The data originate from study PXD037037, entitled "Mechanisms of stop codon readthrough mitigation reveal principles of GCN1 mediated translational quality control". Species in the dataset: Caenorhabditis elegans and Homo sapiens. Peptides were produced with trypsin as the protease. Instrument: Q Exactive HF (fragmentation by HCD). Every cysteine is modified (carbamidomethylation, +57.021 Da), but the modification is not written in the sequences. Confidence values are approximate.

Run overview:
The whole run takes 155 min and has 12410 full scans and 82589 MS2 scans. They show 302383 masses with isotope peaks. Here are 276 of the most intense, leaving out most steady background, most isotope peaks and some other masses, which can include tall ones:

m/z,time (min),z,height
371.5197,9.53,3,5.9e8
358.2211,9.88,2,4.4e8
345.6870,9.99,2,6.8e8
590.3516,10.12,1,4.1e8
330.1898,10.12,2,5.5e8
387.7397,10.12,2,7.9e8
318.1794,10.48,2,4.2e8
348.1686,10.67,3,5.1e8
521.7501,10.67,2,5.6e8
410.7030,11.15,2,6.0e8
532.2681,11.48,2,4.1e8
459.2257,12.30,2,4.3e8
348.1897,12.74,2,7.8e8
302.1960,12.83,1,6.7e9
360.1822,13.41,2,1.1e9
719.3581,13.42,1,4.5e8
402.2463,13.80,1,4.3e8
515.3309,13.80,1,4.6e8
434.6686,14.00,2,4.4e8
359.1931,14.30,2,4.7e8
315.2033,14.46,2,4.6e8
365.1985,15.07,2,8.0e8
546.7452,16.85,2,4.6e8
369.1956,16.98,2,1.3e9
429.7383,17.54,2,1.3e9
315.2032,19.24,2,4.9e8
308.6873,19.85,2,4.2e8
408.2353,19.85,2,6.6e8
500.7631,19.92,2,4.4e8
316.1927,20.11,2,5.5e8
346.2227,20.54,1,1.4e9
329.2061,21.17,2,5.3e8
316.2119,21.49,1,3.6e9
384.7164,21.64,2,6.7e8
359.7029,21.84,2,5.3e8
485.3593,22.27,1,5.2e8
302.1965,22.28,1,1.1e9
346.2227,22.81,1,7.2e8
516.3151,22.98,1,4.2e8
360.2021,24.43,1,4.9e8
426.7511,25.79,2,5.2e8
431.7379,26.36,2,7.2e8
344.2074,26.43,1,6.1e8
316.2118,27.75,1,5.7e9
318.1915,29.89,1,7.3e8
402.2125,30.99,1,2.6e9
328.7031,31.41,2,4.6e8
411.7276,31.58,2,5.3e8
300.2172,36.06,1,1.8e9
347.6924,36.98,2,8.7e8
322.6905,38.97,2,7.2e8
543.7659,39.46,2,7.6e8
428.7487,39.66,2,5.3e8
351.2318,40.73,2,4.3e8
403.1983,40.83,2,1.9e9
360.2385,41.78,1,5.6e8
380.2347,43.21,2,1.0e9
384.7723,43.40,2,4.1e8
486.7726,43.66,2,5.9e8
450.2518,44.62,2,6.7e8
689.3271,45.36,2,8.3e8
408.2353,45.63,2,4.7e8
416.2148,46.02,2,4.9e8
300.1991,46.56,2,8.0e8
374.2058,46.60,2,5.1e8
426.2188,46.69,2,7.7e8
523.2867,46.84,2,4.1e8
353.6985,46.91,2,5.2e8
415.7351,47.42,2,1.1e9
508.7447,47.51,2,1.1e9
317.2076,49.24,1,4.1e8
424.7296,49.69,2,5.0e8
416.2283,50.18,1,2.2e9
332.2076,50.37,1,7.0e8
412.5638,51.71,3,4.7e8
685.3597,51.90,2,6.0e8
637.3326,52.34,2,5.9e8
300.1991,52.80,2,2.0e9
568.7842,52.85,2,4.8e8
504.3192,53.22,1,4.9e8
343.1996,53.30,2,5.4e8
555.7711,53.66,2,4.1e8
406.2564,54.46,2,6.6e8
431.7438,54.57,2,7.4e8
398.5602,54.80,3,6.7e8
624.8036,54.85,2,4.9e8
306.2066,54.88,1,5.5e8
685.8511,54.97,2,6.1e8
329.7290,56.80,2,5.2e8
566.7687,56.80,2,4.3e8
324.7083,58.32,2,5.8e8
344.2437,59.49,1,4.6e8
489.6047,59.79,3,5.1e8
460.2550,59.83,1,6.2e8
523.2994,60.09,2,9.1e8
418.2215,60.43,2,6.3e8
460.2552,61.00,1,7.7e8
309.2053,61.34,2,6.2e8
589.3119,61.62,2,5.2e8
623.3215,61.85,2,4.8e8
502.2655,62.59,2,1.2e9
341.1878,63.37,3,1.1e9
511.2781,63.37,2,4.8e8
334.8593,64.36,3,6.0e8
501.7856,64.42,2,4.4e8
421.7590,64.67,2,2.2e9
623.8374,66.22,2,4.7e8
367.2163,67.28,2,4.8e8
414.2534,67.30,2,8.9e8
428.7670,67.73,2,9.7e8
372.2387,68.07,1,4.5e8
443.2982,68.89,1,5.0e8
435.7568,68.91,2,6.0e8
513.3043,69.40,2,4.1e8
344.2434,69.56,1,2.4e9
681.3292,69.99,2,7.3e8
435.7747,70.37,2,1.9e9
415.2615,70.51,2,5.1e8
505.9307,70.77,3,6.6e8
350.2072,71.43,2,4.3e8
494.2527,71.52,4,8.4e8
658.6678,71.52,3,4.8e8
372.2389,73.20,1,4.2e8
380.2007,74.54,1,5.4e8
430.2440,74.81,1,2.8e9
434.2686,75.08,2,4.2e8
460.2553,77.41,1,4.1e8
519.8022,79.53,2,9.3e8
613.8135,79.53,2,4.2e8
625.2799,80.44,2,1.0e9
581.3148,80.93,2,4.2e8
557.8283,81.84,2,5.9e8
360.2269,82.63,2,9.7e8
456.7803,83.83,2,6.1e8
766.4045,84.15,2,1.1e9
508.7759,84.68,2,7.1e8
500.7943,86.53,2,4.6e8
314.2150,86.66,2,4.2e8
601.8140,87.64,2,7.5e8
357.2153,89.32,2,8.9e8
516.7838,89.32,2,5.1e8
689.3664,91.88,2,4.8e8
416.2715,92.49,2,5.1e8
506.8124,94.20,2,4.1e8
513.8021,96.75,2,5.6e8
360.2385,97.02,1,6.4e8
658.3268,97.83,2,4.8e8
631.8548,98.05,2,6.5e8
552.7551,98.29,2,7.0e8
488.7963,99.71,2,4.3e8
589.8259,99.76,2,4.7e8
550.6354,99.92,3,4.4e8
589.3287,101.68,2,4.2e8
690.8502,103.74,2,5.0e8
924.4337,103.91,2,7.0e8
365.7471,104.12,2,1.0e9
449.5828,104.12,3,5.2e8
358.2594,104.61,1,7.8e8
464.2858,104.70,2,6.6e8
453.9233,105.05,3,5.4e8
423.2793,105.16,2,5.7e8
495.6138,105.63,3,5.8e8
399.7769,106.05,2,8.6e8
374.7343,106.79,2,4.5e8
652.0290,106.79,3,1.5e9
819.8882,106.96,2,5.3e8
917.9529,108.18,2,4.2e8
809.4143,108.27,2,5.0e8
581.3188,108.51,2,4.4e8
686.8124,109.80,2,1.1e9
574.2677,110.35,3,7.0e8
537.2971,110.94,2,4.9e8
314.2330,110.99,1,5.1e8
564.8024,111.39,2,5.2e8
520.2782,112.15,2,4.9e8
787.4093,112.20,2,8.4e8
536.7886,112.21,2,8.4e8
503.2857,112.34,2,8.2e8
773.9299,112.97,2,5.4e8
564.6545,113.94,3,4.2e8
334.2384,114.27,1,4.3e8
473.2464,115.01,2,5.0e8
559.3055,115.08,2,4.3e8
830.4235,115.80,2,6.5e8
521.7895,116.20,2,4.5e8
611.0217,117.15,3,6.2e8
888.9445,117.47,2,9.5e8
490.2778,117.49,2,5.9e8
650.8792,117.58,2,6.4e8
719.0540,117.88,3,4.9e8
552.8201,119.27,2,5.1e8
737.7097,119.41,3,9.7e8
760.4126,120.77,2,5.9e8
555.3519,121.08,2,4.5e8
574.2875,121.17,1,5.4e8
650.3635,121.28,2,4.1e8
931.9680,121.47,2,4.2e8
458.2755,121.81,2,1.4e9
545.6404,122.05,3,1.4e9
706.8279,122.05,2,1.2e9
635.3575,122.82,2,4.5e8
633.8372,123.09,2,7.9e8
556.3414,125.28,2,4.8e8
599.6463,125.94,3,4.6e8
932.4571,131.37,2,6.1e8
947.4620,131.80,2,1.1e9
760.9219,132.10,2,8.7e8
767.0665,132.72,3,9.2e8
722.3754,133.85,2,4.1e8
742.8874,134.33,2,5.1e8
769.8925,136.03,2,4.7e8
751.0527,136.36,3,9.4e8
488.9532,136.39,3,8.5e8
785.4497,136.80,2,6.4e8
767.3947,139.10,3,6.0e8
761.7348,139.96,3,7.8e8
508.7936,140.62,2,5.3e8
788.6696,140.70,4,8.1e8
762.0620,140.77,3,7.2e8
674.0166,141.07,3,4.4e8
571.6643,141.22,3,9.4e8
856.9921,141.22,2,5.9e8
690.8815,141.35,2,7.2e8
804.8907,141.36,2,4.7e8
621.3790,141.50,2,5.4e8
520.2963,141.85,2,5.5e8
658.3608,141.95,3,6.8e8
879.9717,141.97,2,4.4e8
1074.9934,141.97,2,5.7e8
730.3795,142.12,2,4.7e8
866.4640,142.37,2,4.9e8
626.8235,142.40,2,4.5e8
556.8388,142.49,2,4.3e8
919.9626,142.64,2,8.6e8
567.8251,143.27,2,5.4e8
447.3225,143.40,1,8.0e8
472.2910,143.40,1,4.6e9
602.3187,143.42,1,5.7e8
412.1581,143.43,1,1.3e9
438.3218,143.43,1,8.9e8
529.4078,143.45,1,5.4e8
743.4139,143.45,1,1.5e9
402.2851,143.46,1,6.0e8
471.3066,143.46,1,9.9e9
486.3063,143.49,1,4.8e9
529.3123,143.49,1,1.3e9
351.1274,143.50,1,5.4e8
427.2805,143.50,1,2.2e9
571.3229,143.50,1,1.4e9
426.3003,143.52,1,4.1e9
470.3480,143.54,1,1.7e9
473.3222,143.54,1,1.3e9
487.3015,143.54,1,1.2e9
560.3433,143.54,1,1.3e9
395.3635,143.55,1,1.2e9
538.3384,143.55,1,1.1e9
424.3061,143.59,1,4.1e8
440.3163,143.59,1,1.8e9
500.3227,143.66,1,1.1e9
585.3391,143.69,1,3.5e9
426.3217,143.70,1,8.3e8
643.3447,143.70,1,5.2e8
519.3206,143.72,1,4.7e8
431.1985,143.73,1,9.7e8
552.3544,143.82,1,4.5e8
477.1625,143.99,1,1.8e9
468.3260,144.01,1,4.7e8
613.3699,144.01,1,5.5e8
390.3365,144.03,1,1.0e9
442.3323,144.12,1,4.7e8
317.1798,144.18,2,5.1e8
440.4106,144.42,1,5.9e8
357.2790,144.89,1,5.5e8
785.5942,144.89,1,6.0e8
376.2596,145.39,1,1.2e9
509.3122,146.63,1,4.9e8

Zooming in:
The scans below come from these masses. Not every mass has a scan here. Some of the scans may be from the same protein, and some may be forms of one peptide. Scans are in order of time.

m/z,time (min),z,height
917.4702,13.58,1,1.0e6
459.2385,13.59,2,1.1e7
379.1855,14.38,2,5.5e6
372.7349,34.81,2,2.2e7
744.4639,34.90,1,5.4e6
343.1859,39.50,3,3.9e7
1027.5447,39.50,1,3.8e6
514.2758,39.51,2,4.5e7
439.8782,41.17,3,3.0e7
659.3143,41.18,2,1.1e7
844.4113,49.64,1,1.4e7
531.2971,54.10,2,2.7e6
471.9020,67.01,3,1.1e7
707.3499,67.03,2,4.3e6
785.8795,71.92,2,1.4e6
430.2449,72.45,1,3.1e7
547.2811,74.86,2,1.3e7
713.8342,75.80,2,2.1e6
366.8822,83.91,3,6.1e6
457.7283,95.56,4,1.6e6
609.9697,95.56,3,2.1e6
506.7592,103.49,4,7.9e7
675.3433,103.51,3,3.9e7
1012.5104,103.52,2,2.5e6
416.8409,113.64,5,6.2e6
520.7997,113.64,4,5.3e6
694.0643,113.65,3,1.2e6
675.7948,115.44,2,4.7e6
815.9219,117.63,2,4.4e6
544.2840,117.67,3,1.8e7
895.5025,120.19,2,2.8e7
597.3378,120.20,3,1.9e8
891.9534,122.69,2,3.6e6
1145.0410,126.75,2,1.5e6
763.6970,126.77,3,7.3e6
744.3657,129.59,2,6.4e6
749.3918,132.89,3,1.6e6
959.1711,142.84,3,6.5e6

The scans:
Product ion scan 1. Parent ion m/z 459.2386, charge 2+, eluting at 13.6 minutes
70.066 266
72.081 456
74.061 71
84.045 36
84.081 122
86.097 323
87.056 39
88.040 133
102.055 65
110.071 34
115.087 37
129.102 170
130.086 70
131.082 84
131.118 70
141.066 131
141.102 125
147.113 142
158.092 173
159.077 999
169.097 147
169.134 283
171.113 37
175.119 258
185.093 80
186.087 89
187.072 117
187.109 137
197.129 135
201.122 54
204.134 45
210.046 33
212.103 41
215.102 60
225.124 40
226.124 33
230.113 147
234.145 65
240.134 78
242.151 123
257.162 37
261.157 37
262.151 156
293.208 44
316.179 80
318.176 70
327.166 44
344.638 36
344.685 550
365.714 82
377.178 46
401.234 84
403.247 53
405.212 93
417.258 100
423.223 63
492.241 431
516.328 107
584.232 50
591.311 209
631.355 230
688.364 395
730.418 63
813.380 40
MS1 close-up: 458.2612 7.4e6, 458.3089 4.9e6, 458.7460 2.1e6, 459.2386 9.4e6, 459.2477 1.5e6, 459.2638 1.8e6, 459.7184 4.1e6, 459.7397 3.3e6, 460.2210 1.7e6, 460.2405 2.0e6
Best hit: TGAPVSSGGGK
How sure: almost certain, 99%
Source protein: Major facilitator superfamily (MFS) profile domain-containing protein (mct-6, O17328)
Explained peaks: imm P at 70.066, imm V at 72.081, a1 at 74.061, imm K-NH3 at 84.081, y1-H2O at 129.102, y1-NH3 at 130.086, a2 at 131.082, b2-H2O at 141.066, int. AP-CO at 141.102, y1 at 147.113, b2 at 159.077, int. AP at 169.097, int. PV-CO at 169.134, y2-NH3 at 187.109, int. PV at 197.129, y2 at 204.134, b3-H2O at 212.103, b3 at 230.113, y3 at 261.157, y4 at 318.176, b4 at 327.166, y8 2+ at 344.685, y5 at 405.212, y6 at 492.241, y7 at 591.311, y8 at 688.364

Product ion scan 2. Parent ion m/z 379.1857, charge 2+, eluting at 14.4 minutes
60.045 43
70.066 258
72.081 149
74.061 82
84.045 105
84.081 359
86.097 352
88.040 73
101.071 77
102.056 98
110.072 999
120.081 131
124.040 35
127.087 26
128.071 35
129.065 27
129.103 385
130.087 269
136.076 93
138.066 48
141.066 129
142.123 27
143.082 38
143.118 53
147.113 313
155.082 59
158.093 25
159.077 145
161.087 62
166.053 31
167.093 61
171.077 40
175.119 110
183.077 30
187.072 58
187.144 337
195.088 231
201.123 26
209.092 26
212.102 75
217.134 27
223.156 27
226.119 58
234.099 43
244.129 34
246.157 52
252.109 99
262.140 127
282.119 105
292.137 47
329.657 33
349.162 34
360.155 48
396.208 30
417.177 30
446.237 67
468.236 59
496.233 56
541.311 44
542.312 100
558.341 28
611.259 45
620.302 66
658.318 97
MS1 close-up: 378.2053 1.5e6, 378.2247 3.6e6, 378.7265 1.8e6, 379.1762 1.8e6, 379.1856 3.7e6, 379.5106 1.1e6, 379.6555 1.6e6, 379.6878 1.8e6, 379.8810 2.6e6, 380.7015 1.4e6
Best hit: HGGPFDK
How sure: almost certain, 99%
Source protein: Saccharopine dehydrogenase (aass-1, U4PFH6)
Explained peaks: imm P at 70.066, imm K-NH3 at 84.081, imm D at 88.040, imm H at 110.072, imm F at 120.081, int. GP-CO at 127.087, y1-H2O at 129.103, y1-NH3 at 130.087, y1 at 147.113, int. GP at 155.082, a2 at 167.093, b2 at 195.088, int. GGP at 212.102, b3-H2O at 234.099, y2-H2O at 244.129, b3 at 252.109, y2 at 262.140, b4 at 349.162, int. PFD at 360.155, int. GPFD at 417.177, a5 at 468.236, b5 at 496.233, b6 at 611.259, y6 at 620.302

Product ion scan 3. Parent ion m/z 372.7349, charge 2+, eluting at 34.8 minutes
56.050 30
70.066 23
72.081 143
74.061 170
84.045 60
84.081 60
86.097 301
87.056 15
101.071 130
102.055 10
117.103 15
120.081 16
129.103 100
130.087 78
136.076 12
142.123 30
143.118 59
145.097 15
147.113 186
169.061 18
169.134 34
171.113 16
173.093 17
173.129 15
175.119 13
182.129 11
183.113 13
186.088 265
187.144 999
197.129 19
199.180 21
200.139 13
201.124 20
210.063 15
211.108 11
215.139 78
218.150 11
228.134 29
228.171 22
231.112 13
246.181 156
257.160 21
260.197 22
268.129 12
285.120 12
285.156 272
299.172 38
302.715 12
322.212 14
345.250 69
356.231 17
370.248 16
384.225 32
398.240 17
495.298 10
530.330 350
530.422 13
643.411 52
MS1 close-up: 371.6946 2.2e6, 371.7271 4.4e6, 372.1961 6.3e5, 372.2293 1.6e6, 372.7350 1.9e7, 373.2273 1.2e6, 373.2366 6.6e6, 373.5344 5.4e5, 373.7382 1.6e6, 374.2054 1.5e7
Best hit: TLGQVVK
How sure: highly likely, 95%
Source protein: long-chain-fatty-acid--CoA ligase (acs-4, Q20121)
Explained peaks: imm V at 72.081, a1 at 74.061, imm Q-NH3 at 84.045, imm K-NH3 at 84.081, imm L/I at 86.097, imm Q at 101.071, y1-H2O at 129.103, y1-NH3 at 130.087, int. LG-CO at 143.118, y1 at 147.113, int. LG at 171.113, int. GQ at 186.088, a2 at 187.144, b2-H2O at 197.129, int. QV-CO at 200.139, b2 at 215.139, int. QV at 228.134, y2-H2O at 228.171, y2 at 246.181, int. GQV at 285.156, int. LGQ at 299.172, y6 2+ at 322.212, y3 at 345.250, int. GQVV at 384.225, int. LGQV at 398.240, y5 at 530.330, y6 at 643.411

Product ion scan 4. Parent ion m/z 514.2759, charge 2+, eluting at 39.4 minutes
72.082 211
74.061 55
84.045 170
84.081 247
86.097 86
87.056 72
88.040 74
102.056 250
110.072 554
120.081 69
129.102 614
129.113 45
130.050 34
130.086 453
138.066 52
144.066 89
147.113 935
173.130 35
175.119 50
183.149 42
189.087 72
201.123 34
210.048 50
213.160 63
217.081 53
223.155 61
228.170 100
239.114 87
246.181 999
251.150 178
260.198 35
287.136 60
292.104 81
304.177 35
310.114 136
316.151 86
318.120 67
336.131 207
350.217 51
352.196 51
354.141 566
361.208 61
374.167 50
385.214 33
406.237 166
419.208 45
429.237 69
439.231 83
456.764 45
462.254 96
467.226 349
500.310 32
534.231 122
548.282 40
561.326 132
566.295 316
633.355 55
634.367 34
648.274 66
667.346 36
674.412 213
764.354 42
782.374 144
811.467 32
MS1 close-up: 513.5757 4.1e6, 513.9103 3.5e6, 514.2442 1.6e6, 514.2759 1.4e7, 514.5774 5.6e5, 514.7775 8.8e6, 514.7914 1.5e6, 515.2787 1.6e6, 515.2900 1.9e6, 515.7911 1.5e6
Best hit: DTHLVTDVK
How sure: almost certain, 99%
Source protein: Cathepsin L-like (cpl-1, O45734)
Explained peaks: imm V at 72.082, imm T at 74.061, imm K-NH3 at 84.081, imm L/I at 86.097, a1 at 88.040, imm H at 110.072, y1-H2O at 129.102, y1-NH3 at 130.086, y1 at 147.113, int. VT-CO at 173.130, a2 at 189.087, int. VT at 201.123, int. LV at 213.160, b2 at 217.081, int. HL-CO at 223.155, y2-H2O at 228.170, int. TH at 239.114, y2 at 246.181, int. HL at 251.150, int. VTD at 316.151, b3-H2O at 336.131, int. HLV at 350.217, int. THL at 352.196, b3 at 354.141, y3 at 361.208, y7 2+ at 406.237, int. LVTD at 429.237, a4 at 439.231, y8 2+ at 456.764, y4 at 462.254, b4 at 467.226, b5-H2O at 548.282, y5 at 561.326, b5 at 566.295, b6 at 667.346, y6 at 674.412, b7-H2O at 764.354, b7 at 782.374, y7 at 811.467

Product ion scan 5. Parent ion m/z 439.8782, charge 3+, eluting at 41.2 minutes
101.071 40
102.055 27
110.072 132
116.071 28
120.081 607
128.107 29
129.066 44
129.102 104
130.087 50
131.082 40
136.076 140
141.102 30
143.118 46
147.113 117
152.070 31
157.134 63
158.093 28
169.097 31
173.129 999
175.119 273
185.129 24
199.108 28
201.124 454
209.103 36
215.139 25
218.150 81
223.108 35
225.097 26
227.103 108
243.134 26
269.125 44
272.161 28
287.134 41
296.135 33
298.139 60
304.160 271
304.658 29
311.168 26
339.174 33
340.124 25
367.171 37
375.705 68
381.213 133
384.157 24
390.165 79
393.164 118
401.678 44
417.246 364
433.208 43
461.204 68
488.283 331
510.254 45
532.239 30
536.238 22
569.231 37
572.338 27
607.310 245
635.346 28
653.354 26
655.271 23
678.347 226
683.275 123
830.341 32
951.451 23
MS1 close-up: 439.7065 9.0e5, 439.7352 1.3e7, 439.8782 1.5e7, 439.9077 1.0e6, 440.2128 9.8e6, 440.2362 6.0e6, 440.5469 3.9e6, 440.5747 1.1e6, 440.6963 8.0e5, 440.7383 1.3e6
Best hit: ASAHSDNFAIER
How sure: almost certain, 99%
Source protein: Peptidase M16 N-terminal domain-containing protein (ucr-2.2, Q22370)
Explained peaks: imm E at 102.055, imm H at 110.072, imm F at 120.081, a2 at 131.082, y1-NH3 at 158.093, y1 at 175.119, y2-NH3 at 287.134, int. SAH at 296.135, y2 at 304.160, a4 at 339.174, int. HSD at 340.124, b4 at 367.171, y3 at 417.246, y4 at 488.283, y9-NH3 2+ at 536.238, b6 at 569.231, y5 at 635.346, b7 at 683.275, b8 at 830.341, y8 at 951.451

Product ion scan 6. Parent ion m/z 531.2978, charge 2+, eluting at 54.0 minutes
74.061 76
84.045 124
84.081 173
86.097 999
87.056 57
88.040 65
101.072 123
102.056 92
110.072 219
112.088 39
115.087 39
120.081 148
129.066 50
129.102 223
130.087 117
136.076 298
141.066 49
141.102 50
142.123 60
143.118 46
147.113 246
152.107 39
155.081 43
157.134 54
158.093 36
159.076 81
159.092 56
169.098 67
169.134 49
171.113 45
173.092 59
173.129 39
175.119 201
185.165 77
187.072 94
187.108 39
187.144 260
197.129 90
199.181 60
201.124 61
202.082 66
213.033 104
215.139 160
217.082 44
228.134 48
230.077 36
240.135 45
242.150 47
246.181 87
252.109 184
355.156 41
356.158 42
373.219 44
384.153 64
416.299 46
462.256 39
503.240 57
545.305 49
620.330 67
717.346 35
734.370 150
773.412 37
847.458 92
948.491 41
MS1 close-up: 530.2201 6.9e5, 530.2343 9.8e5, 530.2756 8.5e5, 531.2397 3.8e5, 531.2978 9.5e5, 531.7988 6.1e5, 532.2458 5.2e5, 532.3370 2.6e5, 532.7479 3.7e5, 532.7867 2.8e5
Best hit: LTINSASEVK
How sure: almost certain, 99%
Source protein: Rab3 GTPase-activating protein catalytic subunit (rbg-1, Q93538)
Explained peaks: imm T at 74.061, imm E-H2O at 84.045, imm K-NH3 at 84.081, imm L/I at 86.097, imm N at 87.056, imm E at 102.056, y1-H2O at 129.102, y1-NH3 at 130.087, y1 at 147.113, a2 at 187.144, b2-H2O at 197.129, b2 at 215.139, y2 at 246.181, y4 at 462.256, y6 at 620.330, y7-NH3 at 717.346, y7 at 734.370, y8 at 847.458, y9 at 948.491

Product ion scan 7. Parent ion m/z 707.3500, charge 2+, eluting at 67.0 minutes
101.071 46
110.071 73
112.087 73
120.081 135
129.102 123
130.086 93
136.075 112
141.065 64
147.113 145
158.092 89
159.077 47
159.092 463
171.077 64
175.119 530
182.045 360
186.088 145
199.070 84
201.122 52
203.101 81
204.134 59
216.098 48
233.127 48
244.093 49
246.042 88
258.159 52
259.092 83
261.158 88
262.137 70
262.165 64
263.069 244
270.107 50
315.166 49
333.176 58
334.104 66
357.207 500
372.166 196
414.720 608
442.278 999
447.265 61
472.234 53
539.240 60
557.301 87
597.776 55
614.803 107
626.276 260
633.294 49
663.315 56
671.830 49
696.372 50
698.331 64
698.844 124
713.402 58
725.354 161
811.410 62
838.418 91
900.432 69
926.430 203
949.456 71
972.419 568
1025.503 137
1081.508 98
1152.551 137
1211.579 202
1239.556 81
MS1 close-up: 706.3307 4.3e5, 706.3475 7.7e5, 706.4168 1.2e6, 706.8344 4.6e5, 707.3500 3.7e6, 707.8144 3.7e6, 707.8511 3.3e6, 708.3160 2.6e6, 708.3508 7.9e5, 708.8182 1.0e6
Best hit: ANWVDDRDGPIR
How sure: almost certain, 99%
Source protein: long-chain-fatty-acid--CoA ligase (acs-4, Q20121)
Explained peaks: imm R-NH3 at 112.087, a2 at 158.092, imm W at 159.092, y1 at 175.119, b2 at 186.088, int. DGP at 270.107, y6 2+ at 357.207, b3 at 372.166, y7 2+ at 414.720, y4 at 442.278, y8 2+ at 472.234, y5 at 557.301, y10 2+ at 614.803, y11-NH3 2+ at 663.315, y11 2+ at 671.830, y6 at 713.402, y7-NH3 at 811.410, y8-NH3 at 926.430, b8 at 972.419, y9-NH3 at 1025.503, y10-NH3 at 1211.579

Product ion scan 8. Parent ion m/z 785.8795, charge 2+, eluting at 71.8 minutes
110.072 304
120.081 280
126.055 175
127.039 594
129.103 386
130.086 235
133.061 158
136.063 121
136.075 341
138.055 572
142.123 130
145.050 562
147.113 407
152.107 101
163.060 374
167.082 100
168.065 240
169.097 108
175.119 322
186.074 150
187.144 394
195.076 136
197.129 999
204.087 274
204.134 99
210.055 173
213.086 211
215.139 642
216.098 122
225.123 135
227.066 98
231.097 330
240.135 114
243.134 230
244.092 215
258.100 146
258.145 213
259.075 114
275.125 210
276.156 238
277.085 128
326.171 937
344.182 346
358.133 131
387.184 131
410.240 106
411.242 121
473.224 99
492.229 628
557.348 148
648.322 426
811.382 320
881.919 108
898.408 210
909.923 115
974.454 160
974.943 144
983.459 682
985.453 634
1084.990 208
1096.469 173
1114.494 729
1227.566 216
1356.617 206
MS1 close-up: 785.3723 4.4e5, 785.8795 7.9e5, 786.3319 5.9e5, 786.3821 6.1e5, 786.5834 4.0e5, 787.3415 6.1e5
Best hit: LTEIESSYGVSEEK
How sure: almost certain, 99%
Source protein: Rab3 GTPase-activating protein catalytic subunit (rbg-1, Q93538)
Explained peaks: y1-H2O at 129.103, y1-NH3 at 130.086, imm Y at 136.075, y1 at 147.113, a2 at 187.144, b2-H2O at 197.129, int. TE-H2O at 213.086, b2 at 215.139, int. EI-H2O at 225.123, int. TE at 231.097, int. EI at 243.134, y2-H2O at 258.145, y2 at 276.156, b3-H2O at 326.171, b3 at 344.182, y3-H2O at 387.184, int. TEIE at 473.224, y4 at 492.229, y6 at 648.322, y7 at 811.382, y8 at 898.408, y9 at 985.453, y10-H2O at 1096.469, y10 at 1114.494, y11 at 1227.566, y12 at 1356.617

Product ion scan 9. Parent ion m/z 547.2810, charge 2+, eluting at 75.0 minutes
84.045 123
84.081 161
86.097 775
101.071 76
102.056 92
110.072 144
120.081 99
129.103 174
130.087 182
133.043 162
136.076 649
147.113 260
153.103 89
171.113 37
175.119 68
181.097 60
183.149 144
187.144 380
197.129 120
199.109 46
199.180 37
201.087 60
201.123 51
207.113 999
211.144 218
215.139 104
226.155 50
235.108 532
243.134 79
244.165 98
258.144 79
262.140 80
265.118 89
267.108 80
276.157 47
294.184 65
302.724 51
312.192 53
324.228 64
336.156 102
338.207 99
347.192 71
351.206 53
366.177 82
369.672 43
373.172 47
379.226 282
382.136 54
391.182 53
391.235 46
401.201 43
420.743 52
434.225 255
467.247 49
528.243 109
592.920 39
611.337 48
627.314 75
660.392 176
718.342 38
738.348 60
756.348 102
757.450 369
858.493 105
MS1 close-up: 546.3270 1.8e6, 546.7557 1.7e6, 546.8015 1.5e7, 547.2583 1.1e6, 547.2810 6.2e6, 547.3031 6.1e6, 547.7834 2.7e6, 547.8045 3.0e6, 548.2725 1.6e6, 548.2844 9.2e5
Best hit: [Gln->pyro-Glu]-QLIEVHEDK
How sure: almost certain, 99%
Source protein: long-chain-fatty-acid--CoA ligase (acs-4, Q20121)
Explained peaks: a1 at 84.045, imm K-NH3 at 84.081, imm L/I at 86.097, imm Q at 101.071, imm E at 102.056, imm H at 110.072, y1-H2O at 129.103, y1-NH3 at 130.087, y1 at 147.113, a2 at 197.129, b2-H2O at 207.113, y2 at 262.140, b3 at 338.207, int. EVH at 366.177, y6-H2O 2+ at 369.672, y3-H2O at 373.172, int. HED at 382.136, y3 at 391.182, b4 at 467.247, y4 at 528.243, y5 at 627.314, y6-H2O at 738.348, y6 at 756.348

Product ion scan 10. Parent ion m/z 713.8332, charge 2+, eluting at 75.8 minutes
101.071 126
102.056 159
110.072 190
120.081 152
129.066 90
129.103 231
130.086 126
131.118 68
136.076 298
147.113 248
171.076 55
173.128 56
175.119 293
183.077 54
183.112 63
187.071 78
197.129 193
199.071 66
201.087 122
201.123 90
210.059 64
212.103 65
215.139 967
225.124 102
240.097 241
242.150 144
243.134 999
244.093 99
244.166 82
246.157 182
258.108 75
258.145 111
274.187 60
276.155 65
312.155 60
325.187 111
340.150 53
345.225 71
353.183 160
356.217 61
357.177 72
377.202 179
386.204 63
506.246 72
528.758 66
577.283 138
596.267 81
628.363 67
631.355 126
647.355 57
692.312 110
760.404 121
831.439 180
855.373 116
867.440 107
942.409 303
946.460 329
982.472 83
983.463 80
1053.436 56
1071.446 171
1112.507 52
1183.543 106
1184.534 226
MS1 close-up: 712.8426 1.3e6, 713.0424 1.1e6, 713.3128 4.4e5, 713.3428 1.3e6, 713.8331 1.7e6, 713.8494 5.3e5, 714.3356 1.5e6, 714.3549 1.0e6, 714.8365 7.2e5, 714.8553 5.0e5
Best hit: LELESYDAETEK
How sure: almost certain, 99%
Source protein: Ribosomal RNA-processing protein 42 (exos-7, G5EDS8)
Explained peaks: imm E at 102.056, y1-H2O at 129.103, y1-NH3 at 130.086, imm Y at 136.076, y1 at 147.113, int. AE-H2O at 183.077, int. DA at 187.071, int. AE at 201.087, a2 at 215.139, b2-H2O at 225.124, b2 at 243.134, y2-H2O at 258.145, y2 at 276.155, b3 at 356.217, y3 at 377.202, y4 at 506.246, y5 at 577.283, y6 at 692.312, y7 at 855.373, y8 at 942.409, y9-H2O at 1053.436, y9 at 1071.446, y10 at 1184.534

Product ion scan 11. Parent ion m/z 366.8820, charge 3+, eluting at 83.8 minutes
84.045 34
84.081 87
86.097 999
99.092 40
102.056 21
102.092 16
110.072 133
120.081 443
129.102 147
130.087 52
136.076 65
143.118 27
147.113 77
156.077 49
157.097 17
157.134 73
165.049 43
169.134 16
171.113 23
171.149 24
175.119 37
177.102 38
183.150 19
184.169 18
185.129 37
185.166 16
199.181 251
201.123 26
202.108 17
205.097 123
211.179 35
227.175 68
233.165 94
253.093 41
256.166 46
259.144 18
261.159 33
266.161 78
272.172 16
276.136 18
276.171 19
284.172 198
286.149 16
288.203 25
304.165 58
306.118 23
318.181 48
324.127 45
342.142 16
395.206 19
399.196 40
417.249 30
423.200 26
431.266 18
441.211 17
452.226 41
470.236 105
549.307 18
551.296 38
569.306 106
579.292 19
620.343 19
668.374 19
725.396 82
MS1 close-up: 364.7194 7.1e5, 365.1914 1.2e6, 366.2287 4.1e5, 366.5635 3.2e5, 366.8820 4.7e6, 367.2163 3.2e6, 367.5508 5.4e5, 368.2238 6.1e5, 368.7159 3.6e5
Best hit: IIFGVVADHK
How sure: almost certain, 99%
Source protein: Major facilitator superfamily (MFS) profile domain-containing protein (mct-6, O17328)
Explained peaks: imm K-NH3 at 84.081, imm L/I at 86.097, imm H at 110.072, imm F at 120.081, y1-H2O at 129.102, y1-NH3 at 130.087, int. VA-CO at 143.118, y1 at 147.113, int. GV at 157.097, int. VA at 171.113, int. FG-CO at 177.102, a2 at 199.181, int. FG at 205.097, b2 at 227.175, int. IF-CO at 233.165, int. DH at 253.093, int. GVV at 256.166, int. IF at 261.159, y2-H2O at 266.161, y2 at 284.172, int. FGV at 304.165, int. IFG at 318.181, y3 at 399.196, int. IFGV at 417.249, int. VADH at 423.200, b4 at 431.266, y4-H2O at 452.226, y4 at 470.236, y5-H2O at 551.296, y5 at 569.306, y6 at 668.374, y7 at 725.396

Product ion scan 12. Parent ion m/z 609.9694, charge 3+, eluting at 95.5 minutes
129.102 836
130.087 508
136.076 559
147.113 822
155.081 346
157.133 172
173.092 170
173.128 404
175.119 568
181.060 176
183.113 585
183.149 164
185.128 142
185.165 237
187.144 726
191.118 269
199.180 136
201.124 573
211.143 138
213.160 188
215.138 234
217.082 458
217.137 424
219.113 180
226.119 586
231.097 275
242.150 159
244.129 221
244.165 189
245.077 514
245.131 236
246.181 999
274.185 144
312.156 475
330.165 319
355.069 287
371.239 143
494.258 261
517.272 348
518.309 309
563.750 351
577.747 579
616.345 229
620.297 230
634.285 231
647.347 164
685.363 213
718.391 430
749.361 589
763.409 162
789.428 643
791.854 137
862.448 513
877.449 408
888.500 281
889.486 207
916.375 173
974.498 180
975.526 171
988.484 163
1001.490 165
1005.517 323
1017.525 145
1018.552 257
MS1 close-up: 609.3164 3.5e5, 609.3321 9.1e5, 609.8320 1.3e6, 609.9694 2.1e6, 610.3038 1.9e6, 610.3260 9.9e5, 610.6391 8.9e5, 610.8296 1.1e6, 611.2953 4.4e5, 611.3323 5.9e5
Best hit: DEVDWRDTHLVTDVK
How sure: almost certain, 99%
Source protein: Cathepsin L-like (cpl-1, O45734)
Explained peaks: y1-H2O at 129.102, y1-NH3 at 130.087, y1 at 147.113, a2 at 217.082, b2 at 245.077, y2 at 246.181, b9 2+ at 577.747, b10 2+ at 634.285, y11 2+ at 685.363, b13 2+ at 791.854, b7 at 916.375

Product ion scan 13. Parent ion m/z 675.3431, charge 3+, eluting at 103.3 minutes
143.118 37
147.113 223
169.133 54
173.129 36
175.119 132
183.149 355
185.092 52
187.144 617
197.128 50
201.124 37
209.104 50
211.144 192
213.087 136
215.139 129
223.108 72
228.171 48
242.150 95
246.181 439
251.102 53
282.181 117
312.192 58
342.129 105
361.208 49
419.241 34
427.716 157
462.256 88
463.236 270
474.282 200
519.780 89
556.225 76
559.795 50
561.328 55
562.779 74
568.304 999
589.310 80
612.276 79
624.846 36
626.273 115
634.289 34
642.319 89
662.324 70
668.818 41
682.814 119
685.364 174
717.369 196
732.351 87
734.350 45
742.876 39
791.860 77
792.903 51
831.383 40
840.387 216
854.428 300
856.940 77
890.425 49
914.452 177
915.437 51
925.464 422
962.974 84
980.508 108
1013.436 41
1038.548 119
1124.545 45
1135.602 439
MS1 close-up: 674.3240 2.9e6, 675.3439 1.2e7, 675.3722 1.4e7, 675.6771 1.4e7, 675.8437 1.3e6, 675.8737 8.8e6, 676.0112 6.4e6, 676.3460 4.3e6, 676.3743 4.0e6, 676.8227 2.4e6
Against scan 12, the neutral mass is about 196.12 Da heavier. Shared peaks include that scan's y1, y2 and y11 2+. Moved by the same mass, divided by the ion's charge: that scan's b10 2+ to 732.351 (b12 2+ here).
Best hit: VPDEVDWRDTHLVTDVK
How sure: almost certain, 99%
Source protein: Cathepsin L-like (cpl-1, O45734)
Explained peaks: y1 at 147.113, a2 at 169.133, b2 at 197.128, y2-H2O at 228.171, y2 at 246.181, y3 at 361.208, y4 at 462.256, y5 at 561.328, y16 3+ at 642.319, y11 2+ at 685.364, b12 2+ at 732.351, y12 2+ at 742.876, y14 2+ at 856.940, y15 2+ at 914.452, y16 2+ at 962.974

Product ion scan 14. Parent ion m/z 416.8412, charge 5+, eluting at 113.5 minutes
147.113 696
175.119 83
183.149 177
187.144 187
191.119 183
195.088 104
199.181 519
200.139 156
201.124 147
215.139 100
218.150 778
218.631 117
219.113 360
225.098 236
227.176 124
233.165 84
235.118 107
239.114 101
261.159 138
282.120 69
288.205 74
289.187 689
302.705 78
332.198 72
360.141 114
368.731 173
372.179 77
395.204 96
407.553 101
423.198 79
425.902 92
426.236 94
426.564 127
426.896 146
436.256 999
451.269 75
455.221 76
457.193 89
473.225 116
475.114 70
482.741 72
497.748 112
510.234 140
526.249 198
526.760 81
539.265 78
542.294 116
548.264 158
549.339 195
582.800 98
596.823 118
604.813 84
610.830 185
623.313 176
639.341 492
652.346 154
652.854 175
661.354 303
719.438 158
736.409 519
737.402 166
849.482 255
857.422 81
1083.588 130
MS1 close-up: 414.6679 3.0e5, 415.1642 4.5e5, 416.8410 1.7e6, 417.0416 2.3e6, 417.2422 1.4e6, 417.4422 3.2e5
Best hit: LISHGIDIPHHTPLIFAAK
How sure: almost certain, 99%
Source protein: Autophagy-related protein 5 (atg-5, Q3V5I7)
Explained peaks: y1 at 147.113, int. FA-CO at 191.119, int. HG at 195.088, a2 at 199.181, y2-H2O at 200.139, y2-NH3 at 201.124, y2 at 218.150, y4 2+ at 218.631, int. FA at 219.113, int. SH at 225.098, b2 at 227.176, int. IF-CO at 233.165, int. PH at 235.118, int. HT at 239.114, int. IF at 261.159, int. SHG at 282.120, y3 at 289.187, int. IFA at 332.198, int. PHH at 372.179, int. ISHG at 395.204, b11 3+ at 407.553, int. HGID at 423.198, y4 at 436.256, b4 at 451.269, int. PHHT at 473.225, y5 at 549.339, b11 2+ at 610.830, b12-H2O 2+ at 652.346, b12-H2O 2+ iso1 at 652.854, b12 2+ at 661.354, b8 at 849.482, b10 at 1083.588

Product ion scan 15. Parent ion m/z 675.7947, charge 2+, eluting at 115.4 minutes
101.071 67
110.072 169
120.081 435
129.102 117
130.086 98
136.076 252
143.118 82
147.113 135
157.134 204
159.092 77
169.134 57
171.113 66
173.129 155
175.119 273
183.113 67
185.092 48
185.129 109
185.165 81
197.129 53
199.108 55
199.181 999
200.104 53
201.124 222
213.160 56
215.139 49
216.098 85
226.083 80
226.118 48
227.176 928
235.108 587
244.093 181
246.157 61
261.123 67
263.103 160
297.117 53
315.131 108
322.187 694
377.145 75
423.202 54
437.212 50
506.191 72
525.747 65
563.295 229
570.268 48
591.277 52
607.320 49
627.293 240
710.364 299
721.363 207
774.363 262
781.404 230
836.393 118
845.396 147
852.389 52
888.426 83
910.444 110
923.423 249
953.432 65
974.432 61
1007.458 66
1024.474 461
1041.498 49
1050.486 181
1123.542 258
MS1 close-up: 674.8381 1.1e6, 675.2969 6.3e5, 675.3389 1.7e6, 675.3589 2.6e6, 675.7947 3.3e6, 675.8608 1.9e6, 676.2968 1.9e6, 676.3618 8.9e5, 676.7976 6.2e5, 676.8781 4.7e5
Best hit: DFNEAFGFM[Oxidation]TR
How sure: almost certain, 99%
Source protein: Putative pterin-4-alpha-carbinolamine dehydratase (pcbd-1, Q9TZH6)
Explained peaks: imm F at 120.081, y1 at 175.119, a2 at 235.108, b2 at 263.103, int. NEA-H2O at 297.117, int. NEA at 315.131, b3 at 377.145, y3 at 423.202, b4 at 506.191, y5-CH4SO at 563.295, y4 at 570.268, y5 at 627.293, y6-CH4SO at 710.364, y6 at 774.363, y7-CH4SO at 781.404, y7 at 845.396, y8-CH4SO at 910.444, y8 at 974.432
Looks chimeric with: LLVTSDNGLDFR/2 at m/z 675.36, with b2 at 227.176, y2 at 322.187, y3 at 437.212, y5 at 607.320, y6 at 721.363, y7 at 836.393, y8 at 923.423, y9 at 1024.474, y10 at 1123.542

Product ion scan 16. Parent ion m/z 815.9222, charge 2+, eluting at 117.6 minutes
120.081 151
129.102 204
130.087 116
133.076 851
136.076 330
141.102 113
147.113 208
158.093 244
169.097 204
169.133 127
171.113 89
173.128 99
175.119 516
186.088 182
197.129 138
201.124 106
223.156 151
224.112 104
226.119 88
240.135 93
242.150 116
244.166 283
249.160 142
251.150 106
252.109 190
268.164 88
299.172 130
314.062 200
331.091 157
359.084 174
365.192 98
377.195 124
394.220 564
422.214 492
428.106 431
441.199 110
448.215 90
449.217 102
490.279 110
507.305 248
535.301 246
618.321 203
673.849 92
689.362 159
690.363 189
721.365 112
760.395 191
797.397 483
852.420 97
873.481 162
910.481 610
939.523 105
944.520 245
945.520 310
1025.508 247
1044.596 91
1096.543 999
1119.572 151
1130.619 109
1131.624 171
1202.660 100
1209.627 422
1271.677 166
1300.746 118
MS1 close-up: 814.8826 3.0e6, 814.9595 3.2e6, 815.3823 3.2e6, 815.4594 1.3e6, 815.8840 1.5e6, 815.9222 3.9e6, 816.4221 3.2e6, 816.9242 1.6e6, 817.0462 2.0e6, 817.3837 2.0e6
Best hit: GLNHIADLPFSQYR
How sure: almost certain, 99%
Source protein: Cathepsin L-like (cpl-1, O45734)
Explained peaks: imm F at 120.081, imm Y at 136.076, y1-NH3 at 158.093, b2 at 171.113, y1 at 175.119, int. LNH at 365.192, a4 at 394.220, b4 at 422.214, y3-NH3 at 449.217, a5 at 507.305, b5 at 535.301, y11 2+ at 673.849, b7 at 721.365, y6 at 797.397, y7 at 910.481, y8 at 1025.508, y9 at 1096.543, y10 at 1209.627

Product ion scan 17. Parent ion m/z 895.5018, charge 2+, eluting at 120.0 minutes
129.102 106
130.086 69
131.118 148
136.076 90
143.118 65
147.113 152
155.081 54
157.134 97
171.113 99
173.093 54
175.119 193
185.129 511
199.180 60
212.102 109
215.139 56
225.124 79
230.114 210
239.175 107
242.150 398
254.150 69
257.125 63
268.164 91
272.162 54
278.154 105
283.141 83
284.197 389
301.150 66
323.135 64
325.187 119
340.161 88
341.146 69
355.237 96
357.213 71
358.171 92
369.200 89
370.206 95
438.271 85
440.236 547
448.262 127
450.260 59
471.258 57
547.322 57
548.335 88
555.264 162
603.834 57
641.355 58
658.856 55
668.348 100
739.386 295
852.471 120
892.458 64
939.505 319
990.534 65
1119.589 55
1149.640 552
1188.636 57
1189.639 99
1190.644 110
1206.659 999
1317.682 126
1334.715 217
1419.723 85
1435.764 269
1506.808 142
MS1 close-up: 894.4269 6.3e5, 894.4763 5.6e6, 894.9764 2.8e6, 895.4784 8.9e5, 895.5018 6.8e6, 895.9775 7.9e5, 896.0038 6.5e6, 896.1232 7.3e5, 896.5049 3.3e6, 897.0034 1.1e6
Best hit: IAVATQGPISIAIDAGHR
How sure: almost certain, 99%
Source protein: Cathepsin L-like (cpl-1, O45734)
Explained peaks: int. AV-CO at 143.118, int. GP at 155.081, a2 at 157.134, int. AV at 171.113, int. AT at 173.093, y1 at 175.119, b2 at 185.129, int. TQ-H2O at 212.102, int. TQ at 230.114, int. VAT-H2O at 254.150, int. GPI at 268.164, int. VAT at 272.162, int. QGP at 283.141, b3 at 284.197, int. ATQ at 301.150, b4 at 355.237, int. ATQG at 358.171, y3 at 369.200, b5-H2O at 438.271, y4 at 440.236, y5 at 555.264, y12 2+ at 603.834, y13-H2O 2+ at 658.856, y6 at 668.348, y7 at 739.386, y8 at 852.471, y9 at 939.505, y11 at 1149.640, y12-NH3 at 1189.639, y12-NH3 iso1 at 1190.644, y12 at 1206.659, y13-NH3 at 1317.682, y13 at 1334.715, y14 at 1435.764, y15 at 1506.808
Looks chimeric with: LQQTQAQVDEVVGIMK/2 at m/z 893.98, with y1 at 147.113, b2 at 242.150, y2 at 278.154, b3 at 370.206, y4 at 448.262, b4 at 471.258, y11 at 1188.636

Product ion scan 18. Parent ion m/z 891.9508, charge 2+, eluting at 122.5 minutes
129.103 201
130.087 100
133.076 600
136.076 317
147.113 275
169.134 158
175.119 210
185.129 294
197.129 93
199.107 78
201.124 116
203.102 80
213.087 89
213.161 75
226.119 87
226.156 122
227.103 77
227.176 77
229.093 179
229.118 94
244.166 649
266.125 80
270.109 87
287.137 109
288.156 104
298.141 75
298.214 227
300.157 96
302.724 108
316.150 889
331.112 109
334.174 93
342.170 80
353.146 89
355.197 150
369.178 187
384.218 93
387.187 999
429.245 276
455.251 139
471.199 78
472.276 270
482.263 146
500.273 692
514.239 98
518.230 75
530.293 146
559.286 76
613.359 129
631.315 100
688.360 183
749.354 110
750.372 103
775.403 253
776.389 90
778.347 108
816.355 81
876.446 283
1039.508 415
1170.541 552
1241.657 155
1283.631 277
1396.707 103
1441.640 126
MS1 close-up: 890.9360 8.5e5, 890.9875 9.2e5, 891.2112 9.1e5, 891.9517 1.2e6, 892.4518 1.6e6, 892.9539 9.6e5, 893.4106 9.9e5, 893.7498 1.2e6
Best hit: SDIALIMYTSGTTGQPK
How sure: almost certain, 99%
Source protein: long-chain-fatty-acid--CoA ligase (acs-4, Q20121)
Explained peaks: y1-H2O at 129.103, y1-NH3 at 130.087, imm Y at 136.076, y1 at 147.113, int. IA at 185.129, int. DI-CO at 201.124, int. TT at 203.102, int. QP at 226.119, y2-H2O at 226.156, int. LI at 227.176, int. DI at 229.118, y2 at 244.166, int. TGQ at 287.137, a3 at 288.156, b3-H2O at 298.141, int. IAL at 298.214, int. DIA at 300.157, b3 at 316.150, y3-NH3 at 355.197, b4-H2O at 369.178, b4 at 387.187, y4 at 429.245, a5 at 472.276, b5-H2O at 482.263, b5 at 500.273, y5 at 530.293, b6 at 613.359, y7 at 688.360, y8 at 775.403, y9 at 876.446, y10 at 1039.508, y11 at 1170.541, y12 at 1283.631, y13 at 1396.707

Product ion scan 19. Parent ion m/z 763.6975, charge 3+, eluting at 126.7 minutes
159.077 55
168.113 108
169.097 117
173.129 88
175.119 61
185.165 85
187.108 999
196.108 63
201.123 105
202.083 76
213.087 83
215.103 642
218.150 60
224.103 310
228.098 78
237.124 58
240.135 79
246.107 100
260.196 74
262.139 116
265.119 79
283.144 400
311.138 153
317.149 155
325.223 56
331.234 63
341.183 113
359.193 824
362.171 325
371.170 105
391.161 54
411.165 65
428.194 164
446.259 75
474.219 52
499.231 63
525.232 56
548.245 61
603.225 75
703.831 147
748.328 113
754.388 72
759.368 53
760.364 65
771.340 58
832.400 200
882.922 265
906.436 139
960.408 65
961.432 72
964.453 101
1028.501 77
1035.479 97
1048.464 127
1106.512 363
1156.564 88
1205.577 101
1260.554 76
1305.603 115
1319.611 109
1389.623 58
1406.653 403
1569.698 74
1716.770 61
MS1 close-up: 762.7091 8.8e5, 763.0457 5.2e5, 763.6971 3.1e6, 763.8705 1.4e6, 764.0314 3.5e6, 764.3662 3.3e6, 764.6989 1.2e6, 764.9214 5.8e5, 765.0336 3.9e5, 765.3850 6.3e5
Best hit: DVFYTGSISNVAEFREDPDK
How sure: almost certain, 99%
Source protein: Major facilitator superfamily (MFS) profile domain-containing protein (mct-6, O17328)
Explained peaks: int. TG at 159.077, int. SI-CO at 173.129, a2 at 187.108, int. SI at 201.123, int. SN at 202.083, int. DP at 213.087, b2 at 215.103, int. TGS-H2O at 228.098, int. YT-CO at 237.124, int. TGS at 246.107, y2 at 262.139, int. YT at 265.119, int. FY-CO at 283.144, int. FY at 311.138, y3-H2O at 341.183, y3 at 359.193, b3 at 362.171, y4 at 474.219, b4 at 525.232, int. FRED at 548.245, y12 2+ at 703.831, y6 at 759.368, y13 2+ at 760.364, y15 2+ at 832.400, y16 2+ at 882.922, y7 at 906.436, y17 2+ at 964.453, y8 at 1035.479, y9 at 1106.512, y10 at 1205.577, y11 at 1319.611, y12-NH3 at 1389.623, y12 at 1406.653

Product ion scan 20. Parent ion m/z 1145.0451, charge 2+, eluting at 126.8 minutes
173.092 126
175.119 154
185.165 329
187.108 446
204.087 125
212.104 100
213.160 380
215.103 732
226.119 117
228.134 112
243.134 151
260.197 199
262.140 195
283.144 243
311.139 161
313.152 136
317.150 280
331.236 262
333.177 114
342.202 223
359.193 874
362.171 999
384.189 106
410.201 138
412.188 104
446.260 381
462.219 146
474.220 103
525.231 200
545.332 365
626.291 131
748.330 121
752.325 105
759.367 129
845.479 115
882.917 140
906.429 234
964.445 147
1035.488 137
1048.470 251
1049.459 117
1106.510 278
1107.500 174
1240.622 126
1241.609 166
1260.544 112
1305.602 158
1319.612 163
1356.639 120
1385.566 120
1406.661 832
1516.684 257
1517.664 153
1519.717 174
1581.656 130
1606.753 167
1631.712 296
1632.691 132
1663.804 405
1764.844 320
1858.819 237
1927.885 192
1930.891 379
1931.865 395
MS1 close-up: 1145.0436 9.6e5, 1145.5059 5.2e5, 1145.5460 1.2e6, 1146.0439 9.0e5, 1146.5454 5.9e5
The same neutral mass as scan 19, in a different charge state and at about the same time. Shared peaks include that scan's y6, y7, y8, y9, y11, y12, y16 2+ and y17 2+.
Best hit: DVFYTGSISNVAEFREDPDK
How sure: almost certain, 99%
Source protein: Major facilitator superfamily (MFS) profile domain-containing protein (mct-6, O17328)
Explained peaks: a2 at 187.108, b2 at 215.103, y2 at 262.140, int. FY-CO at 283.144, int. FY at 311.139, y3 at 359.193, b3 at 362.171, int. FYT at 412.188, y4 at 474.220, b4 at 525.231, b5 at 626.291, b7-H2O at 752.325, y6 at 759.367, y16 2+ at 882.917, y7 at 906.429, y17 2+ at 964.445, y8 at 1035.488, y9 at 1106.510, y11 at 1319.612, y12 at 1406.661, y13 at 1519.717, y14 at 1606.753, y15 at 1663.804, y16 at 1764.844, y17 at 1927.885, b17 at 1930.891

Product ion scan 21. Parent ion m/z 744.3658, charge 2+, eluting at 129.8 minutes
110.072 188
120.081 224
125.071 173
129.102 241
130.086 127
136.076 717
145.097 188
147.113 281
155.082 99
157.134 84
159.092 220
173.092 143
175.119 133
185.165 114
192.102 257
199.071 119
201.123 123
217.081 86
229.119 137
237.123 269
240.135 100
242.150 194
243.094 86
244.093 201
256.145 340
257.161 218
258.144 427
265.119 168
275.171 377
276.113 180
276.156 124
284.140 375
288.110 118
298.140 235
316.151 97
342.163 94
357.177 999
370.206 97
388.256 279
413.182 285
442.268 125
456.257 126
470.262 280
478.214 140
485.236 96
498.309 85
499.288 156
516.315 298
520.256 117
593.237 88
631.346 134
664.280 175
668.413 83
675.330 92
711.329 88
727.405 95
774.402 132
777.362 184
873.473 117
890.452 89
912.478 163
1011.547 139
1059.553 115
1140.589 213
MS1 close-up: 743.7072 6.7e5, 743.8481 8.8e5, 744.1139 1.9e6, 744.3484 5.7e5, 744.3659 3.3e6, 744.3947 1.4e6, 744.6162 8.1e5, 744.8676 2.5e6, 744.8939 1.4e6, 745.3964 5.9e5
Best hit: PWEVEDVLPTM[Oxidation]R
How sure: less likely, 30%
Other candidates: other [more likely than not, 70%]
Source protein: Peptidase M16 N-terminal domain-containing protein (ucr-2.2, Q22370), if the peptide is right
Explained peaks: imm W at 159.092, y1 at 175.119, a2 at 256.145, b2 at 284.140, b3 at 413.182, y4-CH4SO at 456.257, y4 at 520.256, y6-CH4SO at 668.413, y8-CH4SO at 912.478, y9-CH4SO at 1011.547, y10-CH4SO at 1140.589

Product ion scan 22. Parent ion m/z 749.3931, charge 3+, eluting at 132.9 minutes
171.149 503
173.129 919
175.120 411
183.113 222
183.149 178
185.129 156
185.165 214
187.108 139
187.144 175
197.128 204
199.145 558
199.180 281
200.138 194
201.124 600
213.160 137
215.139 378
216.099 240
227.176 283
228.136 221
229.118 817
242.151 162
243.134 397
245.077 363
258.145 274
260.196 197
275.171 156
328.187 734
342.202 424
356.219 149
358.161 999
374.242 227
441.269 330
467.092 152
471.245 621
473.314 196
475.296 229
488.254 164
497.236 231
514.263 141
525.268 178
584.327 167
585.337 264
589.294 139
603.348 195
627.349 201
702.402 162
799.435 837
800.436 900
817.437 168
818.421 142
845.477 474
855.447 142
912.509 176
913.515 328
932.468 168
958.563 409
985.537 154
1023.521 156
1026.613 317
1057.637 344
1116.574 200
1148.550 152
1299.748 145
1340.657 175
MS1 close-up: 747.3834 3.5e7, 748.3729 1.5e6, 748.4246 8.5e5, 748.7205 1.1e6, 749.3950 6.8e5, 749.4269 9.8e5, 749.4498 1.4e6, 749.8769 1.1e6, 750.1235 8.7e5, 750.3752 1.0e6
Best hit: TVGYTTAIVSHMVLNNEIQR
How sure: highly likely, 90%
Source protein: Saccharopine dehydrogenase (aass-1, U4PFH6)
Explained peaks: a2 at 173.129, y1 at 175.120, b2-H2O at 183.113, b2 at 201.124, b3 at 258.145, y8 at 985.537, y18 2+ at 1023.521, y9 at 1116.574, y11 at 1340.657

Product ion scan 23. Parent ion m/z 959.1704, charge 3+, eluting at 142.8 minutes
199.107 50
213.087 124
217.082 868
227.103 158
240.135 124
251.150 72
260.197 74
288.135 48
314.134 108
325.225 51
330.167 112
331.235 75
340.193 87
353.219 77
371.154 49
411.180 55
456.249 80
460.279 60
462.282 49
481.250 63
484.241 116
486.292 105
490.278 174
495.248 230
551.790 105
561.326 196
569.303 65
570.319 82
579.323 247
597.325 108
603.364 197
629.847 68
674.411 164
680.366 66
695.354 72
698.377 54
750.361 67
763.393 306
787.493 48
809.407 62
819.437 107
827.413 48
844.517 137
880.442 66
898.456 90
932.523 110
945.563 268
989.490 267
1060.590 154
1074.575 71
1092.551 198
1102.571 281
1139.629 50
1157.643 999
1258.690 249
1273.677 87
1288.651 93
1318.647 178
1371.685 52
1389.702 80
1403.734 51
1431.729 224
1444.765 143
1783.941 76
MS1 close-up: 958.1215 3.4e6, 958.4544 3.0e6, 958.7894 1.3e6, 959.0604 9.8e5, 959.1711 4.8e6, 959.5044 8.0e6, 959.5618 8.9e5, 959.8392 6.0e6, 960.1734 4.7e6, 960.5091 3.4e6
Best hit: SEIPAAIHLCPEIWTPDTGLLTEALK
How sure: almost certain, 99%
Source protein: long-chain-fatty-acid--CoA ligase (acs-4, Q20121)
Explained peaks: int. TP at 199.107, int. PD at 213.087, b2 at 217.082, int. PE at 227.103, int. PAA at 240.135, int. IH at 251.150, y2 at 260.197, int. WT at 288.135, int. TPD at 314.134, b3 at 330.167, y3 at 331.235, int. IPAA at 353.219, int. PDTG at 371.154, int. HLC at 411.180, y4 at 460.279, int. PDTGL at 484.241, int. PAAIH at 490.278, y5 at 561.326, y11-H2O 2+ at 570.319, y11 2+ at 579.323, int. PDTGLL at 597.325, int. PAAIHL at 603.364, y12 2+ at 629.847, y6 at 674.411, y7 at 787.493, b14 2+ at 809.407, b8 at 819.437, y8 at 844.517, b9 at 932.523, y9 at 945.563, y10 at 1060.590, b10 at 1092.551, y11-H2O at 1139.629, y11 at 1157.643, y12 at 1258.690, y23 2+ at 1273.677, b12 at 1318.647, a13 at 1403.734, b13 at 1431.729, y13 at 1444.765, y16 at 1783.941

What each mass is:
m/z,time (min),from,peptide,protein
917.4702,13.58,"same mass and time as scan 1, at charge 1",TGAPVSSGGGK,mct-6
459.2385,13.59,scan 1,TGAPVSSGGGK,mct-6
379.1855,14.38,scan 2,HGGPFDK,aass-1
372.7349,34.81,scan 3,TLGQVVK,acs-4
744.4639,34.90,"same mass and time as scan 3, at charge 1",TLGQVVK,acs-4
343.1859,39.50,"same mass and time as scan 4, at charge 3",DTHLVTDVK,cpl-1
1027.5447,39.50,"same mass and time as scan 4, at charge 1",DTHLVTDVK,cpl-1
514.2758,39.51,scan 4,DTHLVTDVK,cpl-1
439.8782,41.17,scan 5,ASAHSDNFAIER,ucr-2.2
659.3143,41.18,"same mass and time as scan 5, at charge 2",ASAHSDNFAIER,ucr-2.2
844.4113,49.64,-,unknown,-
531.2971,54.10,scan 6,LTINSASEVK,rbg-1
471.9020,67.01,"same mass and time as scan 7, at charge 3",ANWVDDRDGPIR,acs-4
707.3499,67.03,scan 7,ANWVDDRDGPIR,acs-4
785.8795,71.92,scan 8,LTEIESSYGVSEEK,rbg-1
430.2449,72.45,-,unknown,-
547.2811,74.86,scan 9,[Gln->pyro-Glu]-QLIEVHEDK,acs-4
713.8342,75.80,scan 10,LELESYDAETEK,exos-7
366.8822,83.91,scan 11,IIFGVVADHK,mct-6
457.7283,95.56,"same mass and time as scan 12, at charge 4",DEVDWRDTHLVTDVK,cpl-1
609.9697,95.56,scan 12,DEVDWRDTHLVTDVK,cpl-1
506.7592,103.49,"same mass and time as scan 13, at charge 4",VPDEVDWRDTHLVTDVK,cpl-1
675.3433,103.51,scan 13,VPDEVDWRDTHLVTDVK,cpl-1
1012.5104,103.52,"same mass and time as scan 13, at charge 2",VPDEVDWRDTHLVTDVK,cpl-1
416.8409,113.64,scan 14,LISHGIDIPHHTPLIFAAK,atg-5
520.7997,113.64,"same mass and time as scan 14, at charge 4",LISHGIDIPHHTPLIFAAK,atg-5
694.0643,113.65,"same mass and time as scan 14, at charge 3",LISHGIDIPHHTPLIFAAK,atg-5
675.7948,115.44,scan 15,DFNEAFGFM[Oxidation]TR,pcbd-1
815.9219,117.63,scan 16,GLNHIADLPFSQYR,cpl-1
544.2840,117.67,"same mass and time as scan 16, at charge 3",GLNHIADLPFSQYR,cpl-1
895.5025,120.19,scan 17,IAVATQGPISIAIDAGHR,cpl-1
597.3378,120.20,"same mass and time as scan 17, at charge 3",IAVATQGPISIAIDAGHR,cpl-1
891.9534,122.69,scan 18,SDIALIMYTSGTTGQPK,acs-4
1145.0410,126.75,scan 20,DVFYTGSISNVAEFREDPDK,mct-6
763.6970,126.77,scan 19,DVFYTGSISNVAEFREDPDK,mct-6
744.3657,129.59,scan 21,PWEVEDVLPTM[Oxidation]R (only a guess),"ucr-2.2, if the peptide is right"
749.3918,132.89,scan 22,TVGYTTAIVSHMVLNNEIQR,aass-1
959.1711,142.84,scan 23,SEIPAAIHLCPEIWTPDTGLLTEALK,acs-4

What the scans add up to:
- Scans 1, 11, 19 and 20: 3 peptides of Major facilitator superfamily (MFS) profile domain-containing protein (mct-6, O17328). These scans cover residues 2-12, 296-315 and 443-452 of its 594 residues.
- Scans 2 and 22: 2 peptides of Saccharopine dehydrogenase (aass-1, U4PFH6). These scans cover residues 281-287 and 900-919 of its 952 residues.
- Scans 3, 7, 9, 18 and 23: 5 peptides of long-chain-fatty-acid--CoA ligase (acs-4, Q20121). These scans cover residues 15-21, 68-79, 116-124, 288-304 and 682-707 of its 731 residues.
- Scans 4, 12, 13, 16 and 17: 5 peptides of Cathepsin L-like (cpl-1, O45734). These scans cover residues 79-92, 120-136 and 244-261 of its 337 residues.
- Scans 6 and 8: 2 peptides of Rab3 GTPase-activating protein catalytic subunit (rbg-1, Q93538). These scans cover residues 361-370 and 731-744 of its 915 residues.